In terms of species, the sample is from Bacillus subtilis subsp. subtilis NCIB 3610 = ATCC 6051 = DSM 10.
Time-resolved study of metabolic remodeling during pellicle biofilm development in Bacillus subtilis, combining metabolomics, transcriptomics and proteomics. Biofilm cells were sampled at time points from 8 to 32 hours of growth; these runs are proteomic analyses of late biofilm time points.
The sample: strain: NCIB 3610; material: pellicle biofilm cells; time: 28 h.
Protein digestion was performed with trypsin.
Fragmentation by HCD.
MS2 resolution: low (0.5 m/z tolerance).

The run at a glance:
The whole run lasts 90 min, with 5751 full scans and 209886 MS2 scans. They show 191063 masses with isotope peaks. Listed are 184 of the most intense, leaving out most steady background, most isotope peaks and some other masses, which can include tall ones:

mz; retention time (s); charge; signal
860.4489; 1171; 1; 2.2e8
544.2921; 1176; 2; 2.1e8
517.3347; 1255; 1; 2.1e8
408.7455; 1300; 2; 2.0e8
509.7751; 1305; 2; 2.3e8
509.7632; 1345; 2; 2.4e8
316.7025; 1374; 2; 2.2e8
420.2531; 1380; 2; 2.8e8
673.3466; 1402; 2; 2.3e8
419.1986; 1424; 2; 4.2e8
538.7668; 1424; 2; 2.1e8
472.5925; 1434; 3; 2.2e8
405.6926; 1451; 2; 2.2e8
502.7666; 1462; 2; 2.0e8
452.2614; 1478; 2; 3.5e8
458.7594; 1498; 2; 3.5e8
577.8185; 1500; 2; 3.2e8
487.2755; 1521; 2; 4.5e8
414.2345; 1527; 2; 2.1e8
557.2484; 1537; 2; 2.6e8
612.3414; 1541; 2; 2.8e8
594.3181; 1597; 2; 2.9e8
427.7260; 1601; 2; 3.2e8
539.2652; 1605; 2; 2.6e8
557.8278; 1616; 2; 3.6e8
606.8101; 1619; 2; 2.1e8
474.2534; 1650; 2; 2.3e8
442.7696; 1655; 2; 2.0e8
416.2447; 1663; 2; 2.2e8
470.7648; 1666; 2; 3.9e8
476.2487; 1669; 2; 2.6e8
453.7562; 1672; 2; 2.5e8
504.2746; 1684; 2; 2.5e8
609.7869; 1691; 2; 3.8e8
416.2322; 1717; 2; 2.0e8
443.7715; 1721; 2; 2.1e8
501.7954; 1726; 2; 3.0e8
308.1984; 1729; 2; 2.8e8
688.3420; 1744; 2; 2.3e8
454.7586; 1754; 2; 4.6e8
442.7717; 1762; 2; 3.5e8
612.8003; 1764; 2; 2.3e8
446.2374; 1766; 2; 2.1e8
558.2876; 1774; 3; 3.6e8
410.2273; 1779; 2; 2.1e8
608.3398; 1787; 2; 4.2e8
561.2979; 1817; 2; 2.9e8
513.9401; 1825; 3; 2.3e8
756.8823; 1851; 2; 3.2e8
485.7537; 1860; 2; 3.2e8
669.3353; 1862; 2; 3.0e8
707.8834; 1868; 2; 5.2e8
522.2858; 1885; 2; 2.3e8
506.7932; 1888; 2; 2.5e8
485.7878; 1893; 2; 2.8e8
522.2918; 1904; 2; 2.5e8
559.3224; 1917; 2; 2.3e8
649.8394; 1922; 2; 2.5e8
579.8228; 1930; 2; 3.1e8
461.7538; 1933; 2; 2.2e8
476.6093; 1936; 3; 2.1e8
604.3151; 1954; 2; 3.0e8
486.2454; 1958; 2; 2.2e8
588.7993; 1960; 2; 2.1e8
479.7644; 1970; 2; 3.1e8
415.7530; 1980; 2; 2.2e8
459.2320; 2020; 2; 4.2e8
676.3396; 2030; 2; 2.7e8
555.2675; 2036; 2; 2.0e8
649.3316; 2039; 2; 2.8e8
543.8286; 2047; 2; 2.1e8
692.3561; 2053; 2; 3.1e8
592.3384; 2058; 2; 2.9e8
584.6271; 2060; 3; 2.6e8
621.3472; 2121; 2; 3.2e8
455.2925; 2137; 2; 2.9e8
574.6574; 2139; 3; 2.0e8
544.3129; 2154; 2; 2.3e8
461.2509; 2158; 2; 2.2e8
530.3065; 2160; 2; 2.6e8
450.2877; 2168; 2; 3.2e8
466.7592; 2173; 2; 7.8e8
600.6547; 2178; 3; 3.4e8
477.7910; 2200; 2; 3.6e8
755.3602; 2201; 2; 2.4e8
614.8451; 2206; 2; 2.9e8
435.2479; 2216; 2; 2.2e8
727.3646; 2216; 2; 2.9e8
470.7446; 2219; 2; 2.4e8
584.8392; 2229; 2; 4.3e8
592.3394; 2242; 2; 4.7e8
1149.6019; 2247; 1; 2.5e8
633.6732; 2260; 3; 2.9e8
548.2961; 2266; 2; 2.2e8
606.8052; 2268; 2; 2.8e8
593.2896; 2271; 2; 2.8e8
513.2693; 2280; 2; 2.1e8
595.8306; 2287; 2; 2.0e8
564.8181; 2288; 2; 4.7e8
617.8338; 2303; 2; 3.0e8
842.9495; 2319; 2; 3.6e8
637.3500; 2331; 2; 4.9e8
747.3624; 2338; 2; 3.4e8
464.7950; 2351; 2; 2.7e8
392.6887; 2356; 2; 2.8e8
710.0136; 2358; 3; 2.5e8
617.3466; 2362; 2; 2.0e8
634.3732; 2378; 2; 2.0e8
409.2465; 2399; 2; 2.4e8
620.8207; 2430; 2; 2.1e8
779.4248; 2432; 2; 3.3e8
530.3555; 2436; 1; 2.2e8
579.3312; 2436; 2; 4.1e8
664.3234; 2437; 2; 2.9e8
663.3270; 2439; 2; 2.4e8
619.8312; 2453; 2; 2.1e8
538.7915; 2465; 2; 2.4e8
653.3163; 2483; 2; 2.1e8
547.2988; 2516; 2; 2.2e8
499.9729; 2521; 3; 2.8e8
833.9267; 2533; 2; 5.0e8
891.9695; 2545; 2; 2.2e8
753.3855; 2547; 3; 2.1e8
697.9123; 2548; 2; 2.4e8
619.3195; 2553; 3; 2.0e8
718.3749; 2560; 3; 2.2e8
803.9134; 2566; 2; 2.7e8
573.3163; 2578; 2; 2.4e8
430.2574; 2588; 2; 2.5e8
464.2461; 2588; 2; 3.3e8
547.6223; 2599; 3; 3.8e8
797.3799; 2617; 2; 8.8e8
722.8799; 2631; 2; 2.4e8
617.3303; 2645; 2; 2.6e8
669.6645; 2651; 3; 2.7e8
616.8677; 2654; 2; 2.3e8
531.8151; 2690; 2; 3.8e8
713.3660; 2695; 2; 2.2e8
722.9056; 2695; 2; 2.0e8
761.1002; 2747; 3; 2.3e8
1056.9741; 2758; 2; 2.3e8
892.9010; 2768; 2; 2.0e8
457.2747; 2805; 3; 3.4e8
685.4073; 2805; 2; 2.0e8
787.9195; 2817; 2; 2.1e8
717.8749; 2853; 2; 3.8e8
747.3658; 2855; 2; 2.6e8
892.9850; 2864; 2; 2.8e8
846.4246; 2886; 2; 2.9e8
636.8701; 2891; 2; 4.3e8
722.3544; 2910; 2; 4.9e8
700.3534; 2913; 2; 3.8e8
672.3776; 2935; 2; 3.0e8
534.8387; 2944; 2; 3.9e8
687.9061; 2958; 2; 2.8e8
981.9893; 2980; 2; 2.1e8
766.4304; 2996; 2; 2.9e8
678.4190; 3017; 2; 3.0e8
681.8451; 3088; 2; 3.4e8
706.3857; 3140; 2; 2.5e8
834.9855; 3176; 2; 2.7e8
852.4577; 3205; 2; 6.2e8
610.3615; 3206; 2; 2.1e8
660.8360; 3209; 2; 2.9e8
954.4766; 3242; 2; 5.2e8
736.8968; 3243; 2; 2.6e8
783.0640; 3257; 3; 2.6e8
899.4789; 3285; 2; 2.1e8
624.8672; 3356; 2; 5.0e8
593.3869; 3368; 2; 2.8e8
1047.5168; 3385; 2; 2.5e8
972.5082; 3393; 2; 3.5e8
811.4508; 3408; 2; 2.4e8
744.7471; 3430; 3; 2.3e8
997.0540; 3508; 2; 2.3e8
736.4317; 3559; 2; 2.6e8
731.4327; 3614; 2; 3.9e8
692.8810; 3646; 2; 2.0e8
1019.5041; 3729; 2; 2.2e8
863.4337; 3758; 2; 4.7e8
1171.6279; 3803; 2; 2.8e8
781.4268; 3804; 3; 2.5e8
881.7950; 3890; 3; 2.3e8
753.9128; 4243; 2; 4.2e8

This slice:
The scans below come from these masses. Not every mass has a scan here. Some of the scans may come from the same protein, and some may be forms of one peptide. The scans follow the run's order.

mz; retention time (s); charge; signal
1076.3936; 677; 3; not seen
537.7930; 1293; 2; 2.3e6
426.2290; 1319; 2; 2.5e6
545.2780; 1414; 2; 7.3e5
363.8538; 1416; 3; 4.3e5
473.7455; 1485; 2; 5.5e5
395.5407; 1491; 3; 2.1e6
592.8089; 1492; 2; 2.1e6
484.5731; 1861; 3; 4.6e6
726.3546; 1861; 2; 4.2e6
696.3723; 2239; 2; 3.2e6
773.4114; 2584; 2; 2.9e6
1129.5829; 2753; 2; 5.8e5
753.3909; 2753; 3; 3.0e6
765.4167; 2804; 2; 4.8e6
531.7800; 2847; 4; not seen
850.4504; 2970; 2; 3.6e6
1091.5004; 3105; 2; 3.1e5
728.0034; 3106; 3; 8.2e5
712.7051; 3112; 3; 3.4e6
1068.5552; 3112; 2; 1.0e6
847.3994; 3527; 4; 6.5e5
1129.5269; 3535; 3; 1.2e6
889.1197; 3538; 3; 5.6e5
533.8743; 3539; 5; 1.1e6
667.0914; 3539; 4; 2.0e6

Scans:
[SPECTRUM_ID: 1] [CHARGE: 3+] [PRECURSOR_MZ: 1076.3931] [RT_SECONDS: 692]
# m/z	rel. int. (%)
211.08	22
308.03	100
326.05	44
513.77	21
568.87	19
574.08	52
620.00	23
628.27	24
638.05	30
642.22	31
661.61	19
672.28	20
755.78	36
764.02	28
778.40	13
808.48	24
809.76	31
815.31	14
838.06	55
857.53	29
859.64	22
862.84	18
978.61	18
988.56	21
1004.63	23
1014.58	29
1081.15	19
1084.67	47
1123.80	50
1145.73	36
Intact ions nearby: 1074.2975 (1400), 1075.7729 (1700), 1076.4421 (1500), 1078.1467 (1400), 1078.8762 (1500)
Peptide call: none found

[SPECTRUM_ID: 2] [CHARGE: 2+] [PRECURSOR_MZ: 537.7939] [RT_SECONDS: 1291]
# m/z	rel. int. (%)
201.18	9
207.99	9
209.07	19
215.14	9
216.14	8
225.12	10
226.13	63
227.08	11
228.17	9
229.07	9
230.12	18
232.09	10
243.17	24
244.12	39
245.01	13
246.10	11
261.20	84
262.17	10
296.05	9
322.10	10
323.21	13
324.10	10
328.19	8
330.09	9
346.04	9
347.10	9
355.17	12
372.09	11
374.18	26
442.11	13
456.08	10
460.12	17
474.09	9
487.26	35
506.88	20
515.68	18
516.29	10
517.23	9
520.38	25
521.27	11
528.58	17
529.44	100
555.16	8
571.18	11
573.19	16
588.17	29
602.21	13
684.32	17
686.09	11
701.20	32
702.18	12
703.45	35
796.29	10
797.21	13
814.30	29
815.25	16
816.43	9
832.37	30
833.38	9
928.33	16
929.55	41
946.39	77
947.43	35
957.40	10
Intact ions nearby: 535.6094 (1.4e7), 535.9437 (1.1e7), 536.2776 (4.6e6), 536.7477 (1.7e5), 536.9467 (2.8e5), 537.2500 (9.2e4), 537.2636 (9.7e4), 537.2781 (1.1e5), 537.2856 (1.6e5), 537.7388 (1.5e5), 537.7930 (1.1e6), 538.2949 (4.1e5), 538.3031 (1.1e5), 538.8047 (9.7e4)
Peptide call: KNETDLLNK (prob. 99%)
Protein: HTH-type transcriptional regulator ImmR (immR, P96631)
Marked peaks: {"a2": 215.14, "b2-H2O": 225.12, "b2-NH3": 226.13, "b2": 243.17, "y4++": 244.12, "y2": 261.20, "b3-NH3": 355.17, "b3": 372.09, "y3": 374.18, "y4": 487.26, "prec-H2O++": 528.58, "b5-NH3": 571.18, "b5": 588.17, "y5": 602.21, "b6-NH3": 684.32, "b6": 701.20, "b6 isotope": 702.18, "y6": 703.45, "b7-H2O": 796.29, "b7": 814.30, "b7 isotope": 815.25, "y7": 832.37, "y7 isotope": 833.38, "b8": 928.33, "y8": 946.39, "y8 isotope": 947.43}

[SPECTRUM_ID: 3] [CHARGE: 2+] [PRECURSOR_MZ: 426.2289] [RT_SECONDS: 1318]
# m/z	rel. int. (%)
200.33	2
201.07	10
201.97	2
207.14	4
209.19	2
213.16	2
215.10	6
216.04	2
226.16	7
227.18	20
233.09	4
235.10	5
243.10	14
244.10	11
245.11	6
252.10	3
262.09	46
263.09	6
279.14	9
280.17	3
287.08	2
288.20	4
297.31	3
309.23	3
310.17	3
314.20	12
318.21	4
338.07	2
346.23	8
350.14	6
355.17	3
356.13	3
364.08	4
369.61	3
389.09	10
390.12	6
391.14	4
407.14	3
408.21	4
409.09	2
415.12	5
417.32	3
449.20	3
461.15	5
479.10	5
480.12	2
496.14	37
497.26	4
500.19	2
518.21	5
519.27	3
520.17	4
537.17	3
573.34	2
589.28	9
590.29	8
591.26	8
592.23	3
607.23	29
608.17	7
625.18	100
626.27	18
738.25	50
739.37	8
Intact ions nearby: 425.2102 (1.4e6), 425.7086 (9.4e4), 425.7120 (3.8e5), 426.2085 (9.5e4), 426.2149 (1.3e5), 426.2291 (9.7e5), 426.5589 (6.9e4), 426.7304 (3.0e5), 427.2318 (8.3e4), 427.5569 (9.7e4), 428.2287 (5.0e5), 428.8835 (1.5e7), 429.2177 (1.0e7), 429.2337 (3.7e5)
Peptide call: IIEAYDK (prob. 75%) or none of these (prob. 25%)
Protein: PhoH-like protein (phoH, P46343), if the peptide is right
Marked peaks: {"b2-H2O": 209.19, "b2": 227.18, "y2": 262.09, "b3-H2O": 338.07, "b3": 356.13, "y3-H2O": 407.14, "y4": 496.14, "y4 isotope": 497.26, "y5-H2O": 607.23, "y5": 625.18, "y5 isotope": 626.27, "y6": 738.25, "y6 isotope": 739.37}

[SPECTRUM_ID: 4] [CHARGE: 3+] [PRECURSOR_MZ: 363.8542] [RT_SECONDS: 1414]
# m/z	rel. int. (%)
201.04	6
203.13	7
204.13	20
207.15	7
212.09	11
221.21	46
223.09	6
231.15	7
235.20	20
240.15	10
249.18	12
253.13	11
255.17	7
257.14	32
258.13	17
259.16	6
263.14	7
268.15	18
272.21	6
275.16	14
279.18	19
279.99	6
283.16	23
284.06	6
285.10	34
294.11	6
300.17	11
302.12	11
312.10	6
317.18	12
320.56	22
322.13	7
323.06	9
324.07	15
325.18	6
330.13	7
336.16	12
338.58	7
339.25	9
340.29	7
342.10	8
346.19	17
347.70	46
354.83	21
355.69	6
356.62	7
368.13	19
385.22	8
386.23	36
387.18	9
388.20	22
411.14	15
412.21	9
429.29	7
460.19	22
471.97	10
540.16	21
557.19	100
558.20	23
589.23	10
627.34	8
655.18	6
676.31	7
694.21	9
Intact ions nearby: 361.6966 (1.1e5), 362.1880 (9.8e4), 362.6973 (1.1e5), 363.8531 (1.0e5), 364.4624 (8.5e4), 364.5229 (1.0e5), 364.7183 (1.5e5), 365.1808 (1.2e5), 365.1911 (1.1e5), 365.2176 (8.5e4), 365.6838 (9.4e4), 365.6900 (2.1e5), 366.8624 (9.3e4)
Peptide call: FTFHPGQQK (prob. 99%)
Protein: Uncharacterized protein YlaI (ylaI, O07633)
Marked peaks: {"a2": 221.21, "b2": 249.18, "y2-H2O": 257.14, "y2": 275.16, "y5++": 279.18, "y6++": 347.70, "a3": 368.13, "y3-H2O": 385.22, "y4": 460.19, "y5": 557.19, "y5 isotope": 558.20, "y6": 694.21}

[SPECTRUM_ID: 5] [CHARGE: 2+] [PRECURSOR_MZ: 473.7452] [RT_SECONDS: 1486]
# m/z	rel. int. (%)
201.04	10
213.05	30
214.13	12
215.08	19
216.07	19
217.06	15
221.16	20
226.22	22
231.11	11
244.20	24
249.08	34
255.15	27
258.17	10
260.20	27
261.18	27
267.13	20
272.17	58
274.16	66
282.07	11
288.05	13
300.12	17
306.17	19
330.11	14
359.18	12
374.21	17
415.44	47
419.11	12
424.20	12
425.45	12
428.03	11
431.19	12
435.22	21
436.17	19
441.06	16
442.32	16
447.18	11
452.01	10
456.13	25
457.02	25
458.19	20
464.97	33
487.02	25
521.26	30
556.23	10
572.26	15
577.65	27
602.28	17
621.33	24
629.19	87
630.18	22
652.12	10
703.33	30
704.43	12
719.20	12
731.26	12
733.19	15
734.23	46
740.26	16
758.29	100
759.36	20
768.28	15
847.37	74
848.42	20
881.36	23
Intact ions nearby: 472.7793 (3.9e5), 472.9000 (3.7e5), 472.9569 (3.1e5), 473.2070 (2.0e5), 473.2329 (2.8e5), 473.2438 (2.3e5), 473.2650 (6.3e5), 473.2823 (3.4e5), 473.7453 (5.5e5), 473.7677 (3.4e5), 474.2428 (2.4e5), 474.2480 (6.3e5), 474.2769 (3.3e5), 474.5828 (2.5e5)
Compared with scan 2, the neutral mass is about 128.10 Da lighter. Recurring here: that scan's y2, y3, y5 and y6.
Peptide call: NETDLLNK (prob. 75%) or none of these (prob. 25%)
Protein: HTH-type transcriptional regulator ImmR (immR, P96631), if the peptide is right
Marked peaks: {"a2": 216.07, "y2": 261.18, "y3": 374.21, "prec-H2O++": 464.97, "b5-NH3": 556.23, "y5": 602.28, "y6": 703.33, "y6 isotope": 704.43}

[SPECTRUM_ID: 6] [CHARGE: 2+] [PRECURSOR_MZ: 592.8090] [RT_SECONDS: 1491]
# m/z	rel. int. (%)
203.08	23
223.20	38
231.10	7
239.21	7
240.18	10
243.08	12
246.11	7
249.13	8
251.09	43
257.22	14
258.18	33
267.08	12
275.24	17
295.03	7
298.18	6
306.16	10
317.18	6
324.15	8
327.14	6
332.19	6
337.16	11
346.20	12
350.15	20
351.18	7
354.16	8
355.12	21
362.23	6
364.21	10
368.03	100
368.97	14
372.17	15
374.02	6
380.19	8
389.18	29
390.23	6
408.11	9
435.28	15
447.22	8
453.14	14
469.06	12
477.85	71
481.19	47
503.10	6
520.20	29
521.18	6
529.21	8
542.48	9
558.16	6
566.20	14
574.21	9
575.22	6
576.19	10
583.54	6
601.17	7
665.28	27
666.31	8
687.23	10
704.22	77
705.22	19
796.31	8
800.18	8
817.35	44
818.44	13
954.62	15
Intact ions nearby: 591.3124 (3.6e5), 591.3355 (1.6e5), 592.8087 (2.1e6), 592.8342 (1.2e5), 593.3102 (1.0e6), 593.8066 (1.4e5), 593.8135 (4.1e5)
Peptide call: TEHLLAMNQK (prob. 99%)
Protein: PhoH-like protein (phoH, P46343)
Marked peaks: {"a2": 203.08, "b2": 231.10, "y2-H2O": 257.22, "y2": 275.24, "b3-H2O": 350.15, "b3": 368.03, "b3 isotope": 368.97, "y3-NH3": 372.17, "y3": 389.18, "y3 isotope": 390.23, "a4": 453.14, "y8++": 477.85, "b4": 481.19, "y4-NH3": 503.10, "y4": 520.20, "y4 isotope": 521.18, "y9++": 542.48, "y5-NH3": 574.21, "b5-H2O": 576.19, "b6": 665.28, "b6 isotope": 666.31, "y6-NH3": 687.23, "y6": 704.22, "y6 isotope": 705.22, "b7": 796.31, "y7": 817.35, "y7 isotope": 818.44, "y8": 954.62}

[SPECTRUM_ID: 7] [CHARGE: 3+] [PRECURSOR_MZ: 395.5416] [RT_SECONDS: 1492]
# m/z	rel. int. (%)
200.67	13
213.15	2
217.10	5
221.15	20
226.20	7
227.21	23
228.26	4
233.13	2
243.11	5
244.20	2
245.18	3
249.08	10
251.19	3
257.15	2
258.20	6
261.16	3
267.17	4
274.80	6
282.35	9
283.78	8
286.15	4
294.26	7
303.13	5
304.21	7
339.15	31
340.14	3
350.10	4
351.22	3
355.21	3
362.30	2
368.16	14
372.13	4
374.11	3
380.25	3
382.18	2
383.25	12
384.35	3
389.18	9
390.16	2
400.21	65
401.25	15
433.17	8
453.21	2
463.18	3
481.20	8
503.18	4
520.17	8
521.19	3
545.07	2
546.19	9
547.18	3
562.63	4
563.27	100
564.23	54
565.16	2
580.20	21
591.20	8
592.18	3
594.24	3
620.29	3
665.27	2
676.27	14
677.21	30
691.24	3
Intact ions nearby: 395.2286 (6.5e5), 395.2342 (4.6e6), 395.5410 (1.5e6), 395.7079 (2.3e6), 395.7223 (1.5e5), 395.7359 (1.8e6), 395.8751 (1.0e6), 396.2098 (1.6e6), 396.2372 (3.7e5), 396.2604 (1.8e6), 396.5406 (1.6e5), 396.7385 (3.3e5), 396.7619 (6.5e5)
The same neutral mass as scan 6, in a different charge state and at about the same time. The peaks in common include that scan's b3, b4, b6 and y3.
Peptide call: TEHLLAMNQK (prob. 90%)
Protein: PhoH-like protein (phoH, P46343)
Marked peaks: {"b3-H2O": 350.10, "b3": 368.16, "y3": 389.18, "y3 isotope": 390.16, "b4-H2O": 463.18, "b4": 481.20, "y5": 591.20, "y5 isotope": 592.18, "b5": 594.24, "b6": 665.27}

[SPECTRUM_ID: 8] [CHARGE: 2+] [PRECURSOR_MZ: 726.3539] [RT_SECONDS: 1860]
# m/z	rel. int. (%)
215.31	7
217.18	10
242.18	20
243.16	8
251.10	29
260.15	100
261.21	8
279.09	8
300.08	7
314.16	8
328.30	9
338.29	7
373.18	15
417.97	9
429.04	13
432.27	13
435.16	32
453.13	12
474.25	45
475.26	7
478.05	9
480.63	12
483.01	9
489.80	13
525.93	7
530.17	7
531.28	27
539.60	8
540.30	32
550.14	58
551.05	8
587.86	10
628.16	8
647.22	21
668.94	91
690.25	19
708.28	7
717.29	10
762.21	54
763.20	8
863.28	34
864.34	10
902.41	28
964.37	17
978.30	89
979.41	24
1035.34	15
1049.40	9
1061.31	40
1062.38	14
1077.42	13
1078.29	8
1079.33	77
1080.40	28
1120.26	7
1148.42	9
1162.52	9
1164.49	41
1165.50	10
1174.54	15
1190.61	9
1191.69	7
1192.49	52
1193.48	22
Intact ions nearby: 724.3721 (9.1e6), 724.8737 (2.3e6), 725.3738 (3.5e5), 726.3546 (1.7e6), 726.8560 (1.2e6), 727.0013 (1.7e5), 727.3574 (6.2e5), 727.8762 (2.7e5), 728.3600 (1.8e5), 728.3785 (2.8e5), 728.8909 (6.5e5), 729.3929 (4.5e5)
Peptide call: DYRDPDTDTLLK (prob. 99%)
Protein: HTH-type transcriptional regulator ImmR (immR, P96631)
Marked peaks: {"y2-H2O": 242.18, "a2": 251.10, "y2": 260.15, "b2": 279.09, "y3": 373.18, "b7++": 432.27, "b3": 435.16, "y4": 474.25, "y4 isotope": 475.26, "b8++": 489.80, "b9++": 540.30, "b4": 550.14, "b4 isotope": 551.05, "b5": 647.22, "y11++": 668.94, "y6": 690.25, "prec-H2O++": 717.29, "b6": 762.21, "b6 isotope": 763.20, "b7": 863.28, "b7 isotope": 864.34, "y8": 902.41, "b8": 978.30, "b8 isotope": 979.41, "b9-H2O": 1061.31, "b9": 1079.33, "b9 isotope": 1080.40, "b10": 1192.49, "b10 isotope": 1193.48}

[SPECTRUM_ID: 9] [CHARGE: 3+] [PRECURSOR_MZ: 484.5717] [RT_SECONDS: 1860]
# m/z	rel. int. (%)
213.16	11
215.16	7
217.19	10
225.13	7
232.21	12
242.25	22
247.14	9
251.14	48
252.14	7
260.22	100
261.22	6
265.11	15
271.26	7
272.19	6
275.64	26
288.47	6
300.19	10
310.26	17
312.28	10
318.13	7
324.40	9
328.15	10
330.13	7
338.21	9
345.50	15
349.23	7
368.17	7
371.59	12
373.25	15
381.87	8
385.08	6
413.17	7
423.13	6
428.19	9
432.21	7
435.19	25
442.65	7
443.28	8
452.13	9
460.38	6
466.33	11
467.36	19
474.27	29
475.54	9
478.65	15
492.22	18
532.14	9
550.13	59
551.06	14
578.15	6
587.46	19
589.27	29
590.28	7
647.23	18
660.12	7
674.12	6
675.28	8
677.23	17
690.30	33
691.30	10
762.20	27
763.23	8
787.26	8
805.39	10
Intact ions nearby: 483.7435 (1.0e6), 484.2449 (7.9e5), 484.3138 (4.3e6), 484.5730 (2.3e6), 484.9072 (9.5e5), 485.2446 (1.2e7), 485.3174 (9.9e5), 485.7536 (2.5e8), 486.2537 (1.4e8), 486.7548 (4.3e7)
The same neutral mass as scan 8, at another charge and at about the same time. Shared peaks include that scan's b4, b5, b6, b7++, y2, y3, y4 and y6.
Peptide call: DYRDPDTDTLLK (prob. 99%)
Protein: HTH-type transcriptional regulator ImmR (immR, P96631)
Marked peaks: {"a2": 251.14, "y2": 260.22, "b4++": 275.64, "y3": 373.25, "b6++": 381.87, "b7-H2O++": 423.13, "b7++": 432.21, "b3": 435.19, "y4": 474.27, "prec-H2O+++": 478.65, "b4-H2O": 532.14, "b4": 550.13, "b4 isotope": 551.06, "y10++": 587.46, "y5": 589.27, "y5 isotope": 590.28, "b5": 647.23, "y6": 690.30, "y6 isotope": 691.30, "b6": 762.20, "b6 isotope": 763.23, "y7": 805.39}

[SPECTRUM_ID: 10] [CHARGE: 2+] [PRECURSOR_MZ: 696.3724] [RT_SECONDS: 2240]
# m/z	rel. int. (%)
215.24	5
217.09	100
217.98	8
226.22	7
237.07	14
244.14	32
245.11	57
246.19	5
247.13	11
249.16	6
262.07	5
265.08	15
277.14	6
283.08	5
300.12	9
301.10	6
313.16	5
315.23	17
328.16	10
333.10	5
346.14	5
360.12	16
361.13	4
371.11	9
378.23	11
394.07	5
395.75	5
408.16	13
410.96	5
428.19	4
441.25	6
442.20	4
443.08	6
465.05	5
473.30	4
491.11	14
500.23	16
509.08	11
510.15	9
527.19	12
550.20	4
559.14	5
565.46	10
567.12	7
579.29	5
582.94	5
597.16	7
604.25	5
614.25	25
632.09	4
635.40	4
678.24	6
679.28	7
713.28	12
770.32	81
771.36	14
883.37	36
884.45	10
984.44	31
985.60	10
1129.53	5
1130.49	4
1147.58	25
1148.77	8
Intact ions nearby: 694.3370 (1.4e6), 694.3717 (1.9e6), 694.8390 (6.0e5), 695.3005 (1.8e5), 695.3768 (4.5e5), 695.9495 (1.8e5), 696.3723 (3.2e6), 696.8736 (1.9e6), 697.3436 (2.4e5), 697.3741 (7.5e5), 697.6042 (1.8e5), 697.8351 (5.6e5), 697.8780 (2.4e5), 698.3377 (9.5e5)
Peptide call: MLYTLGVNGQAPK (prob. 99%)
Protein: Probable threonine/serine transporter YbxG (ybxG, P54425)
Marked peaks: {"a2": 217.09, "y2": 244.14, "b2": 245.11, "y3": 315.23, "b3": 408.16, "y4": 443.08, "b4-H2O": 491.11, "y5": 500.23, "b4": 509.08, "y11-H2O++": 565.46, "y6-NH3": 597.16, "b5-H2O": 604.25, "y6": 614.25, "b6": 679.28, "y7": 713.28, "y8": 770.32, "y8 isotope": 771.36, "y9": 883.37, "y9 isotope": 884.45, "y10": 984.44, "y10 isotope": 985.60, "y11-H2O": 1129.53, "y11": 1147.58, "y11 isotope": 1148.77}

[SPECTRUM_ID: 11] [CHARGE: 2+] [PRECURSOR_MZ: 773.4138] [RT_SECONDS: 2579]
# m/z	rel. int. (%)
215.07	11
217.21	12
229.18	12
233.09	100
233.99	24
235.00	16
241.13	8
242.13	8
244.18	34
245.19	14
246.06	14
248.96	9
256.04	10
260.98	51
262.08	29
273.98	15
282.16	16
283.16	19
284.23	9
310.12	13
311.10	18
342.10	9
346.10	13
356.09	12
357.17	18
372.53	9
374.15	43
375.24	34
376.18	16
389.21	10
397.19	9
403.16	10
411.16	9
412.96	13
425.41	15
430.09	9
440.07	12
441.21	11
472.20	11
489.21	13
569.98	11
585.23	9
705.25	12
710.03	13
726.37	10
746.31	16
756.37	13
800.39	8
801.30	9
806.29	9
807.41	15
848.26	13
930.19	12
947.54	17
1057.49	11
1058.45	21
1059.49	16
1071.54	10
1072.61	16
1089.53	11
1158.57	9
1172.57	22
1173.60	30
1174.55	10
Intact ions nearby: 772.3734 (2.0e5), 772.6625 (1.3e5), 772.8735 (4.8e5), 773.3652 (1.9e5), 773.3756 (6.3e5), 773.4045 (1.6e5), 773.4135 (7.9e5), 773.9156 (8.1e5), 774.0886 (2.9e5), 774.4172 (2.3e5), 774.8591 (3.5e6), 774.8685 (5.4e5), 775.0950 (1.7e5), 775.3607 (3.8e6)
Peptide call: M[Oxidation]IITGDVSQIDLPK (prob. 99%)
Protein: PhoH-like protein (phoH, P46343)
Marked peaks: {"a2": 233.09, "y2": 244.18, "b2": 260.98, "a3": 346.10, "b3-H2O": 356.09, "y3": 357.17, "b3": 374.15, "y4": 472.20, "y5": 585.23, "b7": 746.31, "y7": 800.39, "b10-NH3": 1057.49, "y10": 1071.54, "y11": 1172.57}

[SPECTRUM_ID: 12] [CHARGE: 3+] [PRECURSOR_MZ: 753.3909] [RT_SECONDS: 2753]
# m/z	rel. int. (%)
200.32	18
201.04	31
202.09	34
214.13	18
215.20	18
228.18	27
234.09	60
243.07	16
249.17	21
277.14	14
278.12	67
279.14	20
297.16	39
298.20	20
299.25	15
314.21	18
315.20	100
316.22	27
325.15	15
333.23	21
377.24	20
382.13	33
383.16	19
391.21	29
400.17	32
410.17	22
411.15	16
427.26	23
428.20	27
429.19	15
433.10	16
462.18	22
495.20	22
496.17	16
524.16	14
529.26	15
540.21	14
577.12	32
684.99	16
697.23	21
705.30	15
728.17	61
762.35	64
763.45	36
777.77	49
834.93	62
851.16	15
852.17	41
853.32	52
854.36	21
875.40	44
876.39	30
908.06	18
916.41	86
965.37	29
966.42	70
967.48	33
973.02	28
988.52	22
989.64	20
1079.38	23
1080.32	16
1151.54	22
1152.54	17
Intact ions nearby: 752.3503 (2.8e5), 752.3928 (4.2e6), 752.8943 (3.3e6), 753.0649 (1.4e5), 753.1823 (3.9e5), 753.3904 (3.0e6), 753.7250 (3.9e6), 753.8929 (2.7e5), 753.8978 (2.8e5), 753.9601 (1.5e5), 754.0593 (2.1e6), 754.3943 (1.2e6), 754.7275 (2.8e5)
Peptide call: LSNLYNVSTDYLLGKDEVSK (prob. 99%)
Protein: HTH-type transcriptional regulator ImmR (immR, P96631)
Marked peaks: {"b2": 201.04, "y2": 234.09, "b3": 315.20, "y3": 333.23, "b4-H2O": 410.17, "b4": 428.20, "y4": 462.18, "y5": 577.12, "y6 or b6": 705.30, "y13++": 728.17, "y7": 762.35, "y7 isotope": 763.45, "y14++ or b14++": 777.77, "y8": 875.40, "y8 isotope": 876.39, "y16++": 916.41, "y9": 988.52, "y10": 1151.54, "y10 isotope": 1152.54}

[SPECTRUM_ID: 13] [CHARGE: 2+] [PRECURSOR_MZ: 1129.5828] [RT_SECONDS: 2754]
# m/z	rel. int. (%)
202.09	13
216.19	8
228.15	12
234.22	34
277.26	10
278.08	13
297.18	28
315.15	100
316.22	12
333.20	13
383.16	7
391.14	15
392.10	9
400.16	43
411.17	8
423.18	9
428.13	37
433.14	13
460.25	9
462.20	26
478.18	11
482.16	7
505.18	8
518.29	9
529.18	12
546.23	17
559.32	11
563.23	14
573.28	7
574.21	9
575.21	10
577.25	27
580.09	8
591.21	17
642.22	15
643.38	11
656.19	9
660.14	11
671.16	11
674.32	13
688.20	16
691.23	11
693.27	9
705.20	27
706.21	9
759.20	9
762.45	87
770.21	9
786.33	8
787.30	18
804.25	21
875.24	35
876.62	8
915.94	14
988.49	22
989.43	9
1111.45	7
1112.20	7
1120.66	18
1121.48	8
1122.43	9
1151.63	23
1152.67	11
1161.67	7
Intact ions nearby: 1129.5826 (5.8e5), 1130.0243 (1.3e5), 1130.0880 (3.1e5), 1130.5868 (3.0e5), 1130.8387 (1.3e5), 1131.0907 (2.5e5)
Same neutral mass as scan 12, at another charge and at about the same time. Recurring here: scan 12's y3, y4, y5, y7, y8, y9, y10 and y16++.
Peptide call: LSNLYNVSTDYLLGKDEVSK (prob. 99%)
Protein: HTH-type transcriptional regulator ImmR (immR, P96631)
Marked peaks: {"y2": 234.22, "b3-H2O": 297.18, "b3": 315.15, "y3": 333.20, "a4": 400.16, "b4-NH3": 411.17, "b4": 428.13, "y4": 462.20, "a5": 563.23, "b5-H2O": 573.28, "b5-NH3": 574.21, "y5": 577.25, "b5": 591.21, "b6-NH3 or y6-NH3": 688.20, "b6 or y6": 705.20, "y7": 762.45, "b7-H2O": 786.33, "b7-NH3": 787.30, "b7": 804.25, "y8": 875.24, "y16++": 915.94, "y9": 988.49, "y9 isotope": 989.43, "prec-H2O++": 1120.66, "y10": 1151.63, "y10 isotope": 1152.67}

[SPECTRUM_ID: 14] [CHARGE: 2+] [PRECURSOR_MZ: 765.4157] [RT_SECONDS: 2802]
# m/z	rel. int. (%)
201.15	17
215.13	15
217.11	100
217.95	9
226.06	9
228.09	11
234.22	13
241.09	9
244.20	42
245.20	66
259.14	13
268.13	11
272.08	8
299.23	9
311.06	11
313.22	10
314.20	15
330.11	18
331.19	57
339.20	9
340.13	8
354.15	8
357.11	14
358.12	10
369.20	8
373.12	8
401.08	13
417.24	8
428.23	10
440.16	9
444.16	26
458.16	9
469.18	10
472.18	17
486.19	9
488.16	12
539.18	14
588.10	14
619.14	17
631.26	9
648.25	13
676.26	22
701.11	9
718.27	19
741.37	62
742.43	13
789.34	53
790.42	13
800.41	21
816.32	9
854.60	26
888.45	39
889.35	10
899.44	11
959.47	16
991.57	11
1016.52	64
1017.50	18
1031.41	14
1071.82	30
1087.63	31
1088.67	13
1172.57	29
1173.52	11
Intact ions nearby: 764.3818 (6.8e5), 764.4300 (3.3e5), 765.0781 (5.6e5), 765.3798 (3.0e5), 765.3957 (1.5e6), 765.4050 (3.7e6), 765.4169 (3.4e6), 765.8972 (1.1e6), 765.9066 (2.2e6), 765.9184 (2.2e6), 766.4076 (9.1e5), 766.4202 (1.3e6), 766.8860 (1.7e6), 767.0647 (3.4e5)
Compared with scan 11, this peptide measures about 16.00 Da lighter. The peaks in common include scan 11's y2, y3, y4, y7, y10 and y11. Shifted by that mass: scan 11's b2 to 245.20.
Peptide call: MIITGDVSQIDLPK (prob. 99%)
Protein: PhoH-like protein (phoH, P46343)
Marked peaks: {"a2": 217.11, "y2-H2O": 226.06, "y2": 244.20, "b2": 245.20, "a3": 330.11, "y3-H2O": 339.20, "y3": 357.11, "y4": 472.18, "b6": 631.26, "y7": 800.41, "y8": 899.44, "y10": 1071.82, "y11": 1172.57}

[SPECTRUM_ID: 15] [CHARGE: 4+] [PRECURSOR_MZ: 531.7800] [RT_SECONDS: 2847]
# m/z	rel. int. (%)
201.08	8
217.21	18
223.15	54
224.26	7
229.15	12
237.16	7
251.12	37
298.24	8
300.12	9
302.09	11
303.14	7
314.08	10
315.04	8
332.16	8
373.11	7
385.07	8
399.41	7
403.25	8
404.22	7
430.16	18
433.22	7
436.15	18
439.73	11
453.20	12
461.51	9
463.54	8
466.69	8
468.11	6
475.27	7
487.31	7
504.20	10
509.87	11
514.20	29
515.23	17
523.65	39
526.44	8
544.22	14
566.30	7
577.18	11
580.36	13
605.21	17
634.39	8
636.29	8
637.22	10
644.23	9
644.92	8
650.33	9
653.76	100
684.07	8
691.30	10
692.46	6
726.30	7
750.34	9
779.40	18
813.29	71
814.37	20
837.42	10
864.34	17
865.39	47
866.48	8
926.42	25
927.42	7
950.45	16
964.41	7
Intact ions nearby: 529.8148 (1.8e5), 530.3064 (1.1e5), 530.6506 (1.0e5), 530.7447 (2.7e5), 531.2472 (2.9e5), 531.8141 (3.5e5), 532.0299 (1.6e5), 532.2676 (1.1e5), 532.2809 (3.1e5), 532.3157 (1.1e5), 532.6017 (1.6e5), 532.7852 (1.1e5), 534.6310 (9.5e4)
Peptide call: unknown

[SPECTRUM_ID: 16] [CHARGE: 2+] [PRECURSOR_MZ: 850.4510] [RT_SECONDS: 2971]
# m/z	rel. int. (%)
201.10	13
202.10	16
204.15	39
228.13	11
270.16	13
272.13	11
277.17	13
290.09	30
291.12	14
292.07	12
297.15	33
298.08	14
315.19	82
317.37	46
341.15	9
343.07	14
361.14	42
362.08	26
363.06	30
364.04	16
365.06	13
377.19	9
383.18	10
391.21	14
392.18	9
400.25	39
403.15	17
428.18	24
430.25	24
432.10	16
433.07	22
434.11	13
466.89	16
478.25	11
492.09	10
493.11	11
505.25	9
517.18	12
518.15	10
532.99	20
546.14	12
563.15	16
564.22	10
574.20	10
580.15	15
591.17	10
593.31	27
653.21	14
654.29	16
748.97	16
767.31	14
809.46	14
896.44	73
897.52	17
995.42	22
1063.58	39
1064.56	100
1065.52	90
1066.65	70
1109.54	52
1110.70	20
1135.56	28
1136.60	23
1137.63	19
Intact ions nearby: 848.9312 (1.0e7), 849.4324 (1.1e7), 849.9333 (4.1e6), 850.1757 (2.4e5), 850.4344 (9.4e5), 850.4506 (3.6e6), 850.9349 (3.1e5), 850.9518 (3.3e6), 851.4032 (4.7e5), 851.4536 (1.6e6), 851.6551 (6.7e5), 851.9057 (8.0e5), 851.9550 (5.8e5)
Against scan 12, this peptide measures about 558.26 Da lighter. Shared peaks include scan 12's b2, b3 and b4. Moved by the same mass: scan 12's y7 to 204.15 (y2 here), y8 to 317.37 (y3 here), y9 to 430.25 (y4 here), y10 to 593.31 (y5 here).
Peptide call: LSNLYNVSTDYLLGK (prob. 99%)
Protein: HTH-type transcriptional regulator ImmR (immR, P96631)
Marked peaks: {"b2": 201.10, "y2": 204.15, "b3-H2O": 297.15, "b3": 315.19, "y3": 317.37, "a4": 400.25, "b4": 428.18, "y4": 430.25, "b5-NH3": 574.20, "b5": 591.17, "y5": 593.31, "y7": 809.46, "y8": 896.44, "y8 isotope": 897.52, "y9": 995.42, "y10": 1109.54, "y10 isotope": 1110.70}

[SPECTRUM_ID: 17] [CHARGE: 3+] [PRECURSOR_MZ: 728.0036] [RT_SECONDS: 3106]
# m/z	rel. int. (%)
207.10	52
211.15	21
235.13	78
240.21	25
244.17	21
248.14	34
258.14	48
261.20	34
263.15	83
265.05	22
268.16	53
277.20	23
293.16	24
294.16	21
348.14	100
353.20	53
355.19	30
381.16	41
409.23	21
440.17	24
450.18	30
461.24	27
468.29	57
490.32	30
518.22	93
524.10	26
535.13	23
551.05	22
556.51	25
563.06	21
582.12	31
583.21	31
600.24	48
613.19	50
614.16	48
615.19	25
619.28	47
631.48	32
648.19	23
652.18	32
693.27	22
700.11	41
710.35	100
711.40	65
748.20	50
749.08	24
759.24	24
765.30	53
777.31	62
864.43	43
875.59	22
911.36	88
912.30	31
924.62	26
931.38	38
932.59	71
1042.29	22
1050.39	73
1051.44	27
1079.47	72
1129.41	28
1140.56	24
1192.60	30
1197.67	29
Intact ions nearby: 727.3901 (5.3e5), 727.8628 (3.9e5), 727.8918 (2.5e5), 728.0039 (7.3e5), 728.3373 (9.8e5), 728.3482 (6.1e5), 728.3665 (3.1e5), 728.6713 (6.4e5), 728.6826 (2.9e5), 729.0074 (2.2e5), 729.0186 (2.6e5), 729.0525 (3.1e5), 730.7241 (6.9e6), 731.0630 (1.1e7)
Peptide call: KNELEYFESMYEEEITK (prob. 99%)
Protein: PhoH-like protein (phoH, P46343)
Marked peaks: {"y2": 248.14, "b3-NH3": 355.19, "y4": 490.32, "y5": 619.28, "y6": 748.20, "y6 isotope": 749.08, "b6-H2O": 759.24, "b6": 777.31, "y7": 911.36, "y7 isotope": 912.30, "y8": 1042.29, "y9": 1129.41, "b9": 1140.56}

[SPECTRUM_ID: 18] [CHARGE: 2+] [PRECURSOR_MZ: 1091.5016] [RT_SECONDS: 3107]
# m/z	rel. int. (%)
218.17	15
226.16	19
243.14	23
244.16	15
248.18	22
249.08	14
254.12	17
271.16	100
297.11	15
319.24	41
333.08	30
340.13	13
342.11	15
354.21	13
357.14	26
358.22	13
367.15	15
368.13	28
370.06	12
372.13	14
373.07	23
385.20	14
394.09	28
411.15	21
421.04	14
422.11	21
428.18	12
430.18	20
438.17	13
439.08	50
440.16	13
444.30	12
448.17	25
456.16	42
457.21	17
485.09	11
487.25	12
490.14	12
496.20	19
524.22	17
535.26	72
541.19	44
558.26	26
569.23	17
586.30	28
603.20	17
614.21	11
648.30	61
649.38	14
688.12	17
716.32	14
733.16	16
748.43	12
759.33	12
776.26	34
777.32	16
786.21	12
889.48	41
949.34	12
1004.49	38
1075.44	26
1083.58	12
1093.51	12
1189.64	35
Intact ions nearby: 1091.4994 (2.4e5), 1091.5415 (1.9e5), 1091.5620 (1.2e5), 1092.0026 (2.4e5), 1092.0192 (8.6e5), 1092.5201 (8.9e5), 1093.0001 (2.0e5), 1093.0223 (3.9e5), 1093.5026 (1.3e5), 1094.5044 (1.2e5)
Same neutral mass as scan 17, in a different charge state and at about the same time. The peaks in common include scan 17's y2, y4 and y6.
Peptide call: KNELEYFESMYEEEITK (prob. 90%)
Protein: PhoH-like protein (phoH, P46343)
Marked peaks: {"b2-NH3": 226.16, "b2": 243.14, "y2": 248.18, "b3-H2O": 354.21, "b3": 372.13, "b4": 485.09, "y4": 490.14, "a5": 586.30, "b5": 614.21, "y6": 748.43, "b6-H2O": 759.33}

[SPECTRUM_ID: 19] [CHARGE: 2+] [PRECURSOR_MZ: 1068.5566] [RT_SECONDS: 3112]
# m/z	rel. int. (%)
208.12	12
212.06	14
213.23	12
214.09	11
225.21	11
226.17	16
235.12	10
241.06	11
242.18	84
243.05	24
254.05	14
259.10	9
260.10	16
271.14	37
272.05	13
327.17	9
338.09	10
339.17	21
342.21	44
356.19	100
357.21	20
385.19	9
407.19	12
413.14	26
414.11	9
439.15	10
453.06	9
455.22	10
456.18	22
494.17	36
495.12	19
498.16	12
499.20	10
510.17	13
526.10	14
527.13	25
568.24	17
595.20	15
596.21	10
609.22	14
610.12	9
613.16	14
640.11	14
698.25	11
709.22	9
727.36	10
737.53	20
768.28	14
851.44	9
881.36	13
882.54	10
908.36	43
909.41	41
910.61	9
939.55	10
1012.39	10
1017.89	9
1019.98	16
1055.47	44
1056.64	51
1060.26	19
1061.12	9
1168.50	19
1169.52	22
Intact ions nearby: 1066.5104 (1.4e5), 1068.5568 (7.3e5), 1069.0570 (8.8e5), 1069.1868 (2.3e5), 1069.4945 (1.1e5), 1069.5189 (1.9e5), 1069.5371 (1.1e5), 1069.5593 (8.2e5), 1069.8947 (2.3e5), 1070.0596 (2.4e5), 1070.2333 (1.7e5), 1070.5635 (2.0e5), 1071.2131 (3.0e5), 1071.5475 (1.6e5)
Peptide call: LKNPDEALSLFGNQDSFLK (prob. 99%)
Protein: PhoH-like protein (phoH, P46343)
Marked peaks: {"b2": 242.18, "y2": 260.10, "b3-H2O": 338.09, "b3-NH3": 339.17, "b3": 356.19, "b3 isotope": 357.21, "y3": 407.19, "y4": 494.17, "b5": 568.24, "y5": 609.22, "b7": 768.28, "y7": 851.44, "b8": 881.36, "y8": 908.36, "y9": 1055.47, "y10": 1168.50}

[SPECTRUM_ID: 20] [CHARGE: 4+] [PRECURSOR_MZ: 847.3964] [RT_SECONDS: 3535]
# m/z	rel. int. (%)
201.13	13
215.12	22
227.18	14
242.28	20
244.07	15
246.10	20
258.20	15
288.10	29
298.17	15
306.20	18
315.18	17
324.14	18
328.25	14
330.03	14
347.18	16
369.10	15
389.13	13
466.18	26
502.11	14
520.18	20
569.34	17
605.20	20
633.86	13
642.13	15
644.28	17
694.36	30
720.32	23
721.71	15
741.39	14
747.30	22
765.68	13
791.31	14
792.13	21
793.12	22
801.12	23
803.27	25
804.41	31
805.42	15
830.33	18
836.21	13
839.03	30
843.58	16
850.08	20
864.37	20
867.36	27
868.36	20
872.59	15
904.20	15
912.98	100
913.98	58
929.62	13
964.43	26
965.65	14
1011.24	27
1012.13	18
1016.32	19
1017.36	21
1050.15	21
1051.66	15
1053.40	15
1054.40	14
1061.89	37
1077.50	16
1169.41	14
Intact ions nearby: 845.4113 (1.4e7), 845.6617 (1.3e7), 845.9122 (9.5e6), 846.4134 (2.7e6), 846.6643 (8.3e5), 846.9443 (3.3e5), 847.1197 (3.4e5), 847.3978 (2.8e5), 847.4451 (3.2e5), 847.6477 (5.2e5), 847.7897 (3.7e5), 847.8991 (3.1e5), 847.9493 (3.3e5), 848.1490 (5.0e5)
Peptide call: TINEAIQELKDEDTLLFMNDGEFDEETAR (prob. 90%)
Protein: HTH-type transcriptional regulator ImmR (immR, P96631)
Marked peaks: {"b2": 215.12, "y2": 246.10, "y3": 347.18, "y5": 605.20, "b6 or y11++": 642.13, "y6": 720.32, "b14++": 801.12, "y7": 867.36, "y9": 1053.40}

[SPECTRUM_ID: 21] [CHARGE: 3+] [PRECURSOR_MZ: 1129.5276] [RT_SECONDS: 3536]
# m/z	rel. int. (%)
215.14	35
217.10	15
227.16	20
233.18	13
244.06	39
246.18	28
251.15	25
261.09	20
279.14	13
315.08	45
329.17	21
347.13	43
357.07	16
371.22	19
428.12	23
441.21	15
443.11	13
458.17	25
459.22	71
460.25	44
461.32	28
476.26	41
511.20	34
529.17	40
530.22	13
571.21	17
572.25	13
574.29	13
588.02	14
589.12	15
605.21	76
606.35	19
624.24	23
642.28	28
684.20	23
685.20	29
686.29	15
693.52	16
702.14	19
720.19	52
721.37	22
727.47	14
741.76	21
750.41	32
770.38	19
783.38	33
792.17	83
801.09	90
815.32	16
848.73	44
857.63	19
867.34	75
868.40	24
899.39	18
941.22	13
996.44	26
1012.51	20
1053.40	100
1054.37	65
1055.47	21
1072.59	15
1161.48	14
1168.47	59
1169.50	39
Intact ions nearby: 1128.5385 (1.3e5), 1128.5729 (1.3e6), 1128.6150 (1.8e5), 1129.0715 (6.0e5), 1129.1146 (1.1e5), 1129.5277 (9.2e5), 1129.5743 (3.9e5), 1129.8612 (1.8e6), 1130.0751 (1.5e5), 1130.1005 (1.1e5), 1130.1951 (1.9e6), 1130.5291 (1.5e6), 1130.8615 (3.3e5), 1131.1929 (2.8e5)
The same neutral mass as scan 20, at another charge and at about the same time. Recurring here: that scan's b2, b14++, y2, y3, y5, y6, y7 and y9.
Peptide call: TINEAIQELKDEDTLLFMNDGEFDEETAR (prob. 99%)
Protein: HTH-type transcriptional regulator ImmR (immR, P96631)
Marked peaks: {"b2": 215.14, "y2": 246.18, "b3": 329.17, "y3": 347.13, "b4": 458.17, "y4-NH3": 459.22, "y4": 476.26, "b5-H2O": 511.20, "b5": 529.17, "b5 isotope": 530.22, "y5": 605.21, "y5 isotope": 606.35, "b6-H2O": 624.24, "b6": 642.28, "y6": 720.19, "y6 isotope": 721.37, "b13++": 750.41, "b7": 770.38, "b14++": 801.09, "b15++": 857.63, "y7": 867.34, "y7 isotope": 868.40, "b8": 899.39, "y8": 996.44, "b9": 1012.51, "y9": 1053.40, "y9 isotope": 1054.37, "y10": 1168.47, "y10 isotope": 1169.50}

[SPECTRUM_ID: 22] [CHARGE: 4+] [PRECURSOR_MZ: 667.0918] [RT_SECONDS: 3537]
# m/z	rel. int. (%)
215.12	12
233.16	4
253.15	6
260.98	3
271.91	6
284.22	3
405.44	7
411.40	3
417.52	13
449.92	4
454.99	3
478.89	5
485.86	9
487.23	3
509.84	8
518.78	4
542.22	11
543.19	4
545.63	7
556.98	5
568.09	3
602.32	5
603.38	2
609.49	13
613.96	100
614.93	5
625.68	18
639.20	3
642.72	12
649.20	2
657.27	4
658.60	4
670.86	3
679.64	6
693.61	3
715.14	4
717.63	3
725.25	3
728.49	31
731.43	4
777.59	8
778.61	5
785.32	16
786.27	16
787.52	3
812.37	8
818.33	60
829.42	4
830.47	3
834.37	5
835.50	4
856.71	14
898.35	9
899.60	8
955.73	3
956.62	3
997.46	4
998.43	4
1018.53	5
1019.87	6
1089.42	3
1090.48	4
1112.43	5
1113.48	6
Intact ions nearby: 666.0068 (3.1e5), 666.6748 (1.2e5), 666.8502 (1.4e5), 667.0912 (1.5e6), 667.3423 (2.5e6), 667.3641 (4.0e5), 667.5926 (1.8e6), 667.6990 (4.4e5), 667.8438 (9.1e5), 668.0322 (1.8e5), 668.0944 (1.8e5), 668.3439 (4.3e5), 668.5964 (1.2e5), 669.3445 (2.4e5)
Peptide call: VDPYLRPLYDALHDVLGADHTER (prob. 99%)
Protein: PhoH-like protein (phoH, P46343)
Marked peaks: {"b2": 215.12, "a3": 284.22, "y11+++": 417.52, "y4": 542.22, "y4 isotope": 543.19, "y11++": 625.68, "y5": 657.27, "y6": 728.49, "b13++": 777.59, "y7": 785.32, "y15++": 856.71, "y8": 898.35, "y9": 997.46, "y10": 1112.43}

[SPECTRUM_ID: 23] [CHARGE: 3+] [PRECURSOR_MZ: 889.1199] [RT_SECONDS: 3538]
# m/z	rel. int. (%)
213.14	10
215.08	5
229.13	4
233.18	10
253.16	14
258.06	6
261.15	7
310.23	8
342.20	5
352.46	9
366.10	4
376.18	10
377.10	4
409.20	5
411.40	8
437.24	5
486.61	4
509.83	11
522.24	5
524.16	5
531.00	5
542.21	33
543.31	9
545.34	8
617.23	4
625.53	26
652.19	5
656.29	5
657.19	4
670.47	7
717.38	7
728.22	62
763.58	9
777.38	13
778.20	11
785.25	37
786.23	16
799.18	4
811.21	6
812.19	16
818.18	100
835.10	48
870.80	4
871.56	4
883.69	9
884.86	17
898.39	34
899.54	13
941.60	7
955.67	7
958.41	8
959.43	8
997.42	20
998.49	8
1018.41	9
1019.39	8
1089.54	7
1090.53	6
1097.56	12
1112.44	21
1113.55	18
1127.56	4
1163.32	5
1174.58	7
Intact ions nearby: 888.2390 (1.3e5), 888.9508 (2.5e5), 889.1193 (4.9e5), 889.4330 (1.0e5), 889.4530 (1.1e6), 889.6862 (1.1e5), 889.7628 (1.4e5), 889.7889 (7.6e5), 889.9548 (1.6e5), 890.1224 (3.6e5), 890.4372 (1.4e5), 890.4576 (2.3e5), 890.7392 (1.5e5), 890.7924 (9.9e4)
The same neutral mass as scan 22, in a different charge state and at about the same time. Recurring here: scan 22's b13++, y4, y6, y7, y8, y9, y10 and y11++.
Peptide call: VDPYLRPLYDALHDVLGADHTER (prob. 99%)
Protein: PhoH-like protein (phoH, P46343)
Marked peaks: {"b2": 215.08, "y4-H2O": 524.16, "y4": 542.21, "y4 isotope": 543.31, "y11++": 625.53, "b11++": 652.19, "y13++": 717.38, "y6": 728.22, "b13++": 777.38, "y7": 785.25, "y7 isotope": 786.23, "y21+++": 818.18, "b14++": 835.10, "b15++": 884.86, "y8": 898.39, "y8 isotope": 899.54, "y9": 997.42, "y9 isotope": 998.49, "a9": 1089.54, "y10": 1112.44, "y10 isotope": 1113.55}

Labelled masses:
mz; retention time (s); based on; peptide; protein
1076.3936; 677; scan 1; unknown; -
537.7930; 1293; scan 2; KNETDLLNK; immR
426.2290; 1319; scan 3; IIEAYDK (uncertain); phoH, if the peptide is right
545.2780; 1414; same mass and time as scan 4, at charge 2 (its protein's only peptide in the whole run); FTFHPGQQK; ylaI (rests on one peptide)
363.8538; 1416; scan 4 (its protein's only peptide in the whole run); FTFHPGQQK; ylaI (rests on one peptide)
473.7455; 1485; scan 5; NETDLLNK (uncertain); immR, if the peptide is right
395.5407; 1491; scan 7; TEHLLAMNQK; phoH
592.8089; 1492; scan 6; TEHLLAMNQK; phoH
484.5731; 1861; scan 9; DYRDPDTDTLLK; immR
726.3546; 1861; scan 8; DYRDPDTDTLLK; immR
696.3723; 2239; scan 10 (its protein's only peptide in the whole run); MLYTLGVNGQAPK; ybxG (rests on one peptide)
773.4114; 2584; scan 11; M[Oxidation]IITGDVSQIDLPK; phoH
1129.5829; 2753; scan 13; LSNLYNVSTDYLLGKDEVSK; immR
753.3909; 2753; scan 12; LSNLYNVSTDYLLGKDEVSK; immR
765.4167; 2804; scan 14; MIITGDVSQIDLPK; phoH
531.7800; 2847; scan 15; unknown; -
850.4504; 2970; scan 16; LSNLYNVSTDYLLGK; immR
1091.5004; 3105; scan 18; KNELEYFESMYEEEITK; phoH
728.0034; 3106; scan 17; KNELEYFESMYEEEITK; phoH
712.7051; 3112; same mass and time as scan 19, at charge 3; LKNPDEALSLFGNQDSFLK; phoH
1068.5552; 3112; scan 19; LKNPDEALSLFGNQDSFLK; phoH
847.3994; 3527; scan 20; TINEAIQELKDEDTLLFMNDGEFDEETAR; immR
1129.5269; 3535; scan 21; TINEAIQELKDEDTLLFMNDGEFDEETAR; immR
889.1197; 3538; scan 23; VDPYLRPLYDALHDVLGADHTER; phoH
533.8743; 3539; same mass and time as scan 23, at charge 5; VDPYLRPLYDALHDVLGADHTER; phoH
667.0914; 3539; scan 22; VDPYLRPLYDALHDVLGADHTER; phoH

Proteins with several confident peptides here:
- Scans 2, 8, 9, 12, 13, 16, 20 and 21: 5 peptides of HTH-type transcriptional regulator ImmR (immR, P96631). These scans cover residues 38-107 of its 127 residues. Scan 5 may belong here too.
- Scans 6, 7, 11, 14, 17, 18, 19, 22 and 23: 5 peptides of PhoH-like protein (phoH, P46343). These scans cover residues 2-30, 90-106, 187-209 and 260-273 of its 319 residues. Scan 3 may belong here too.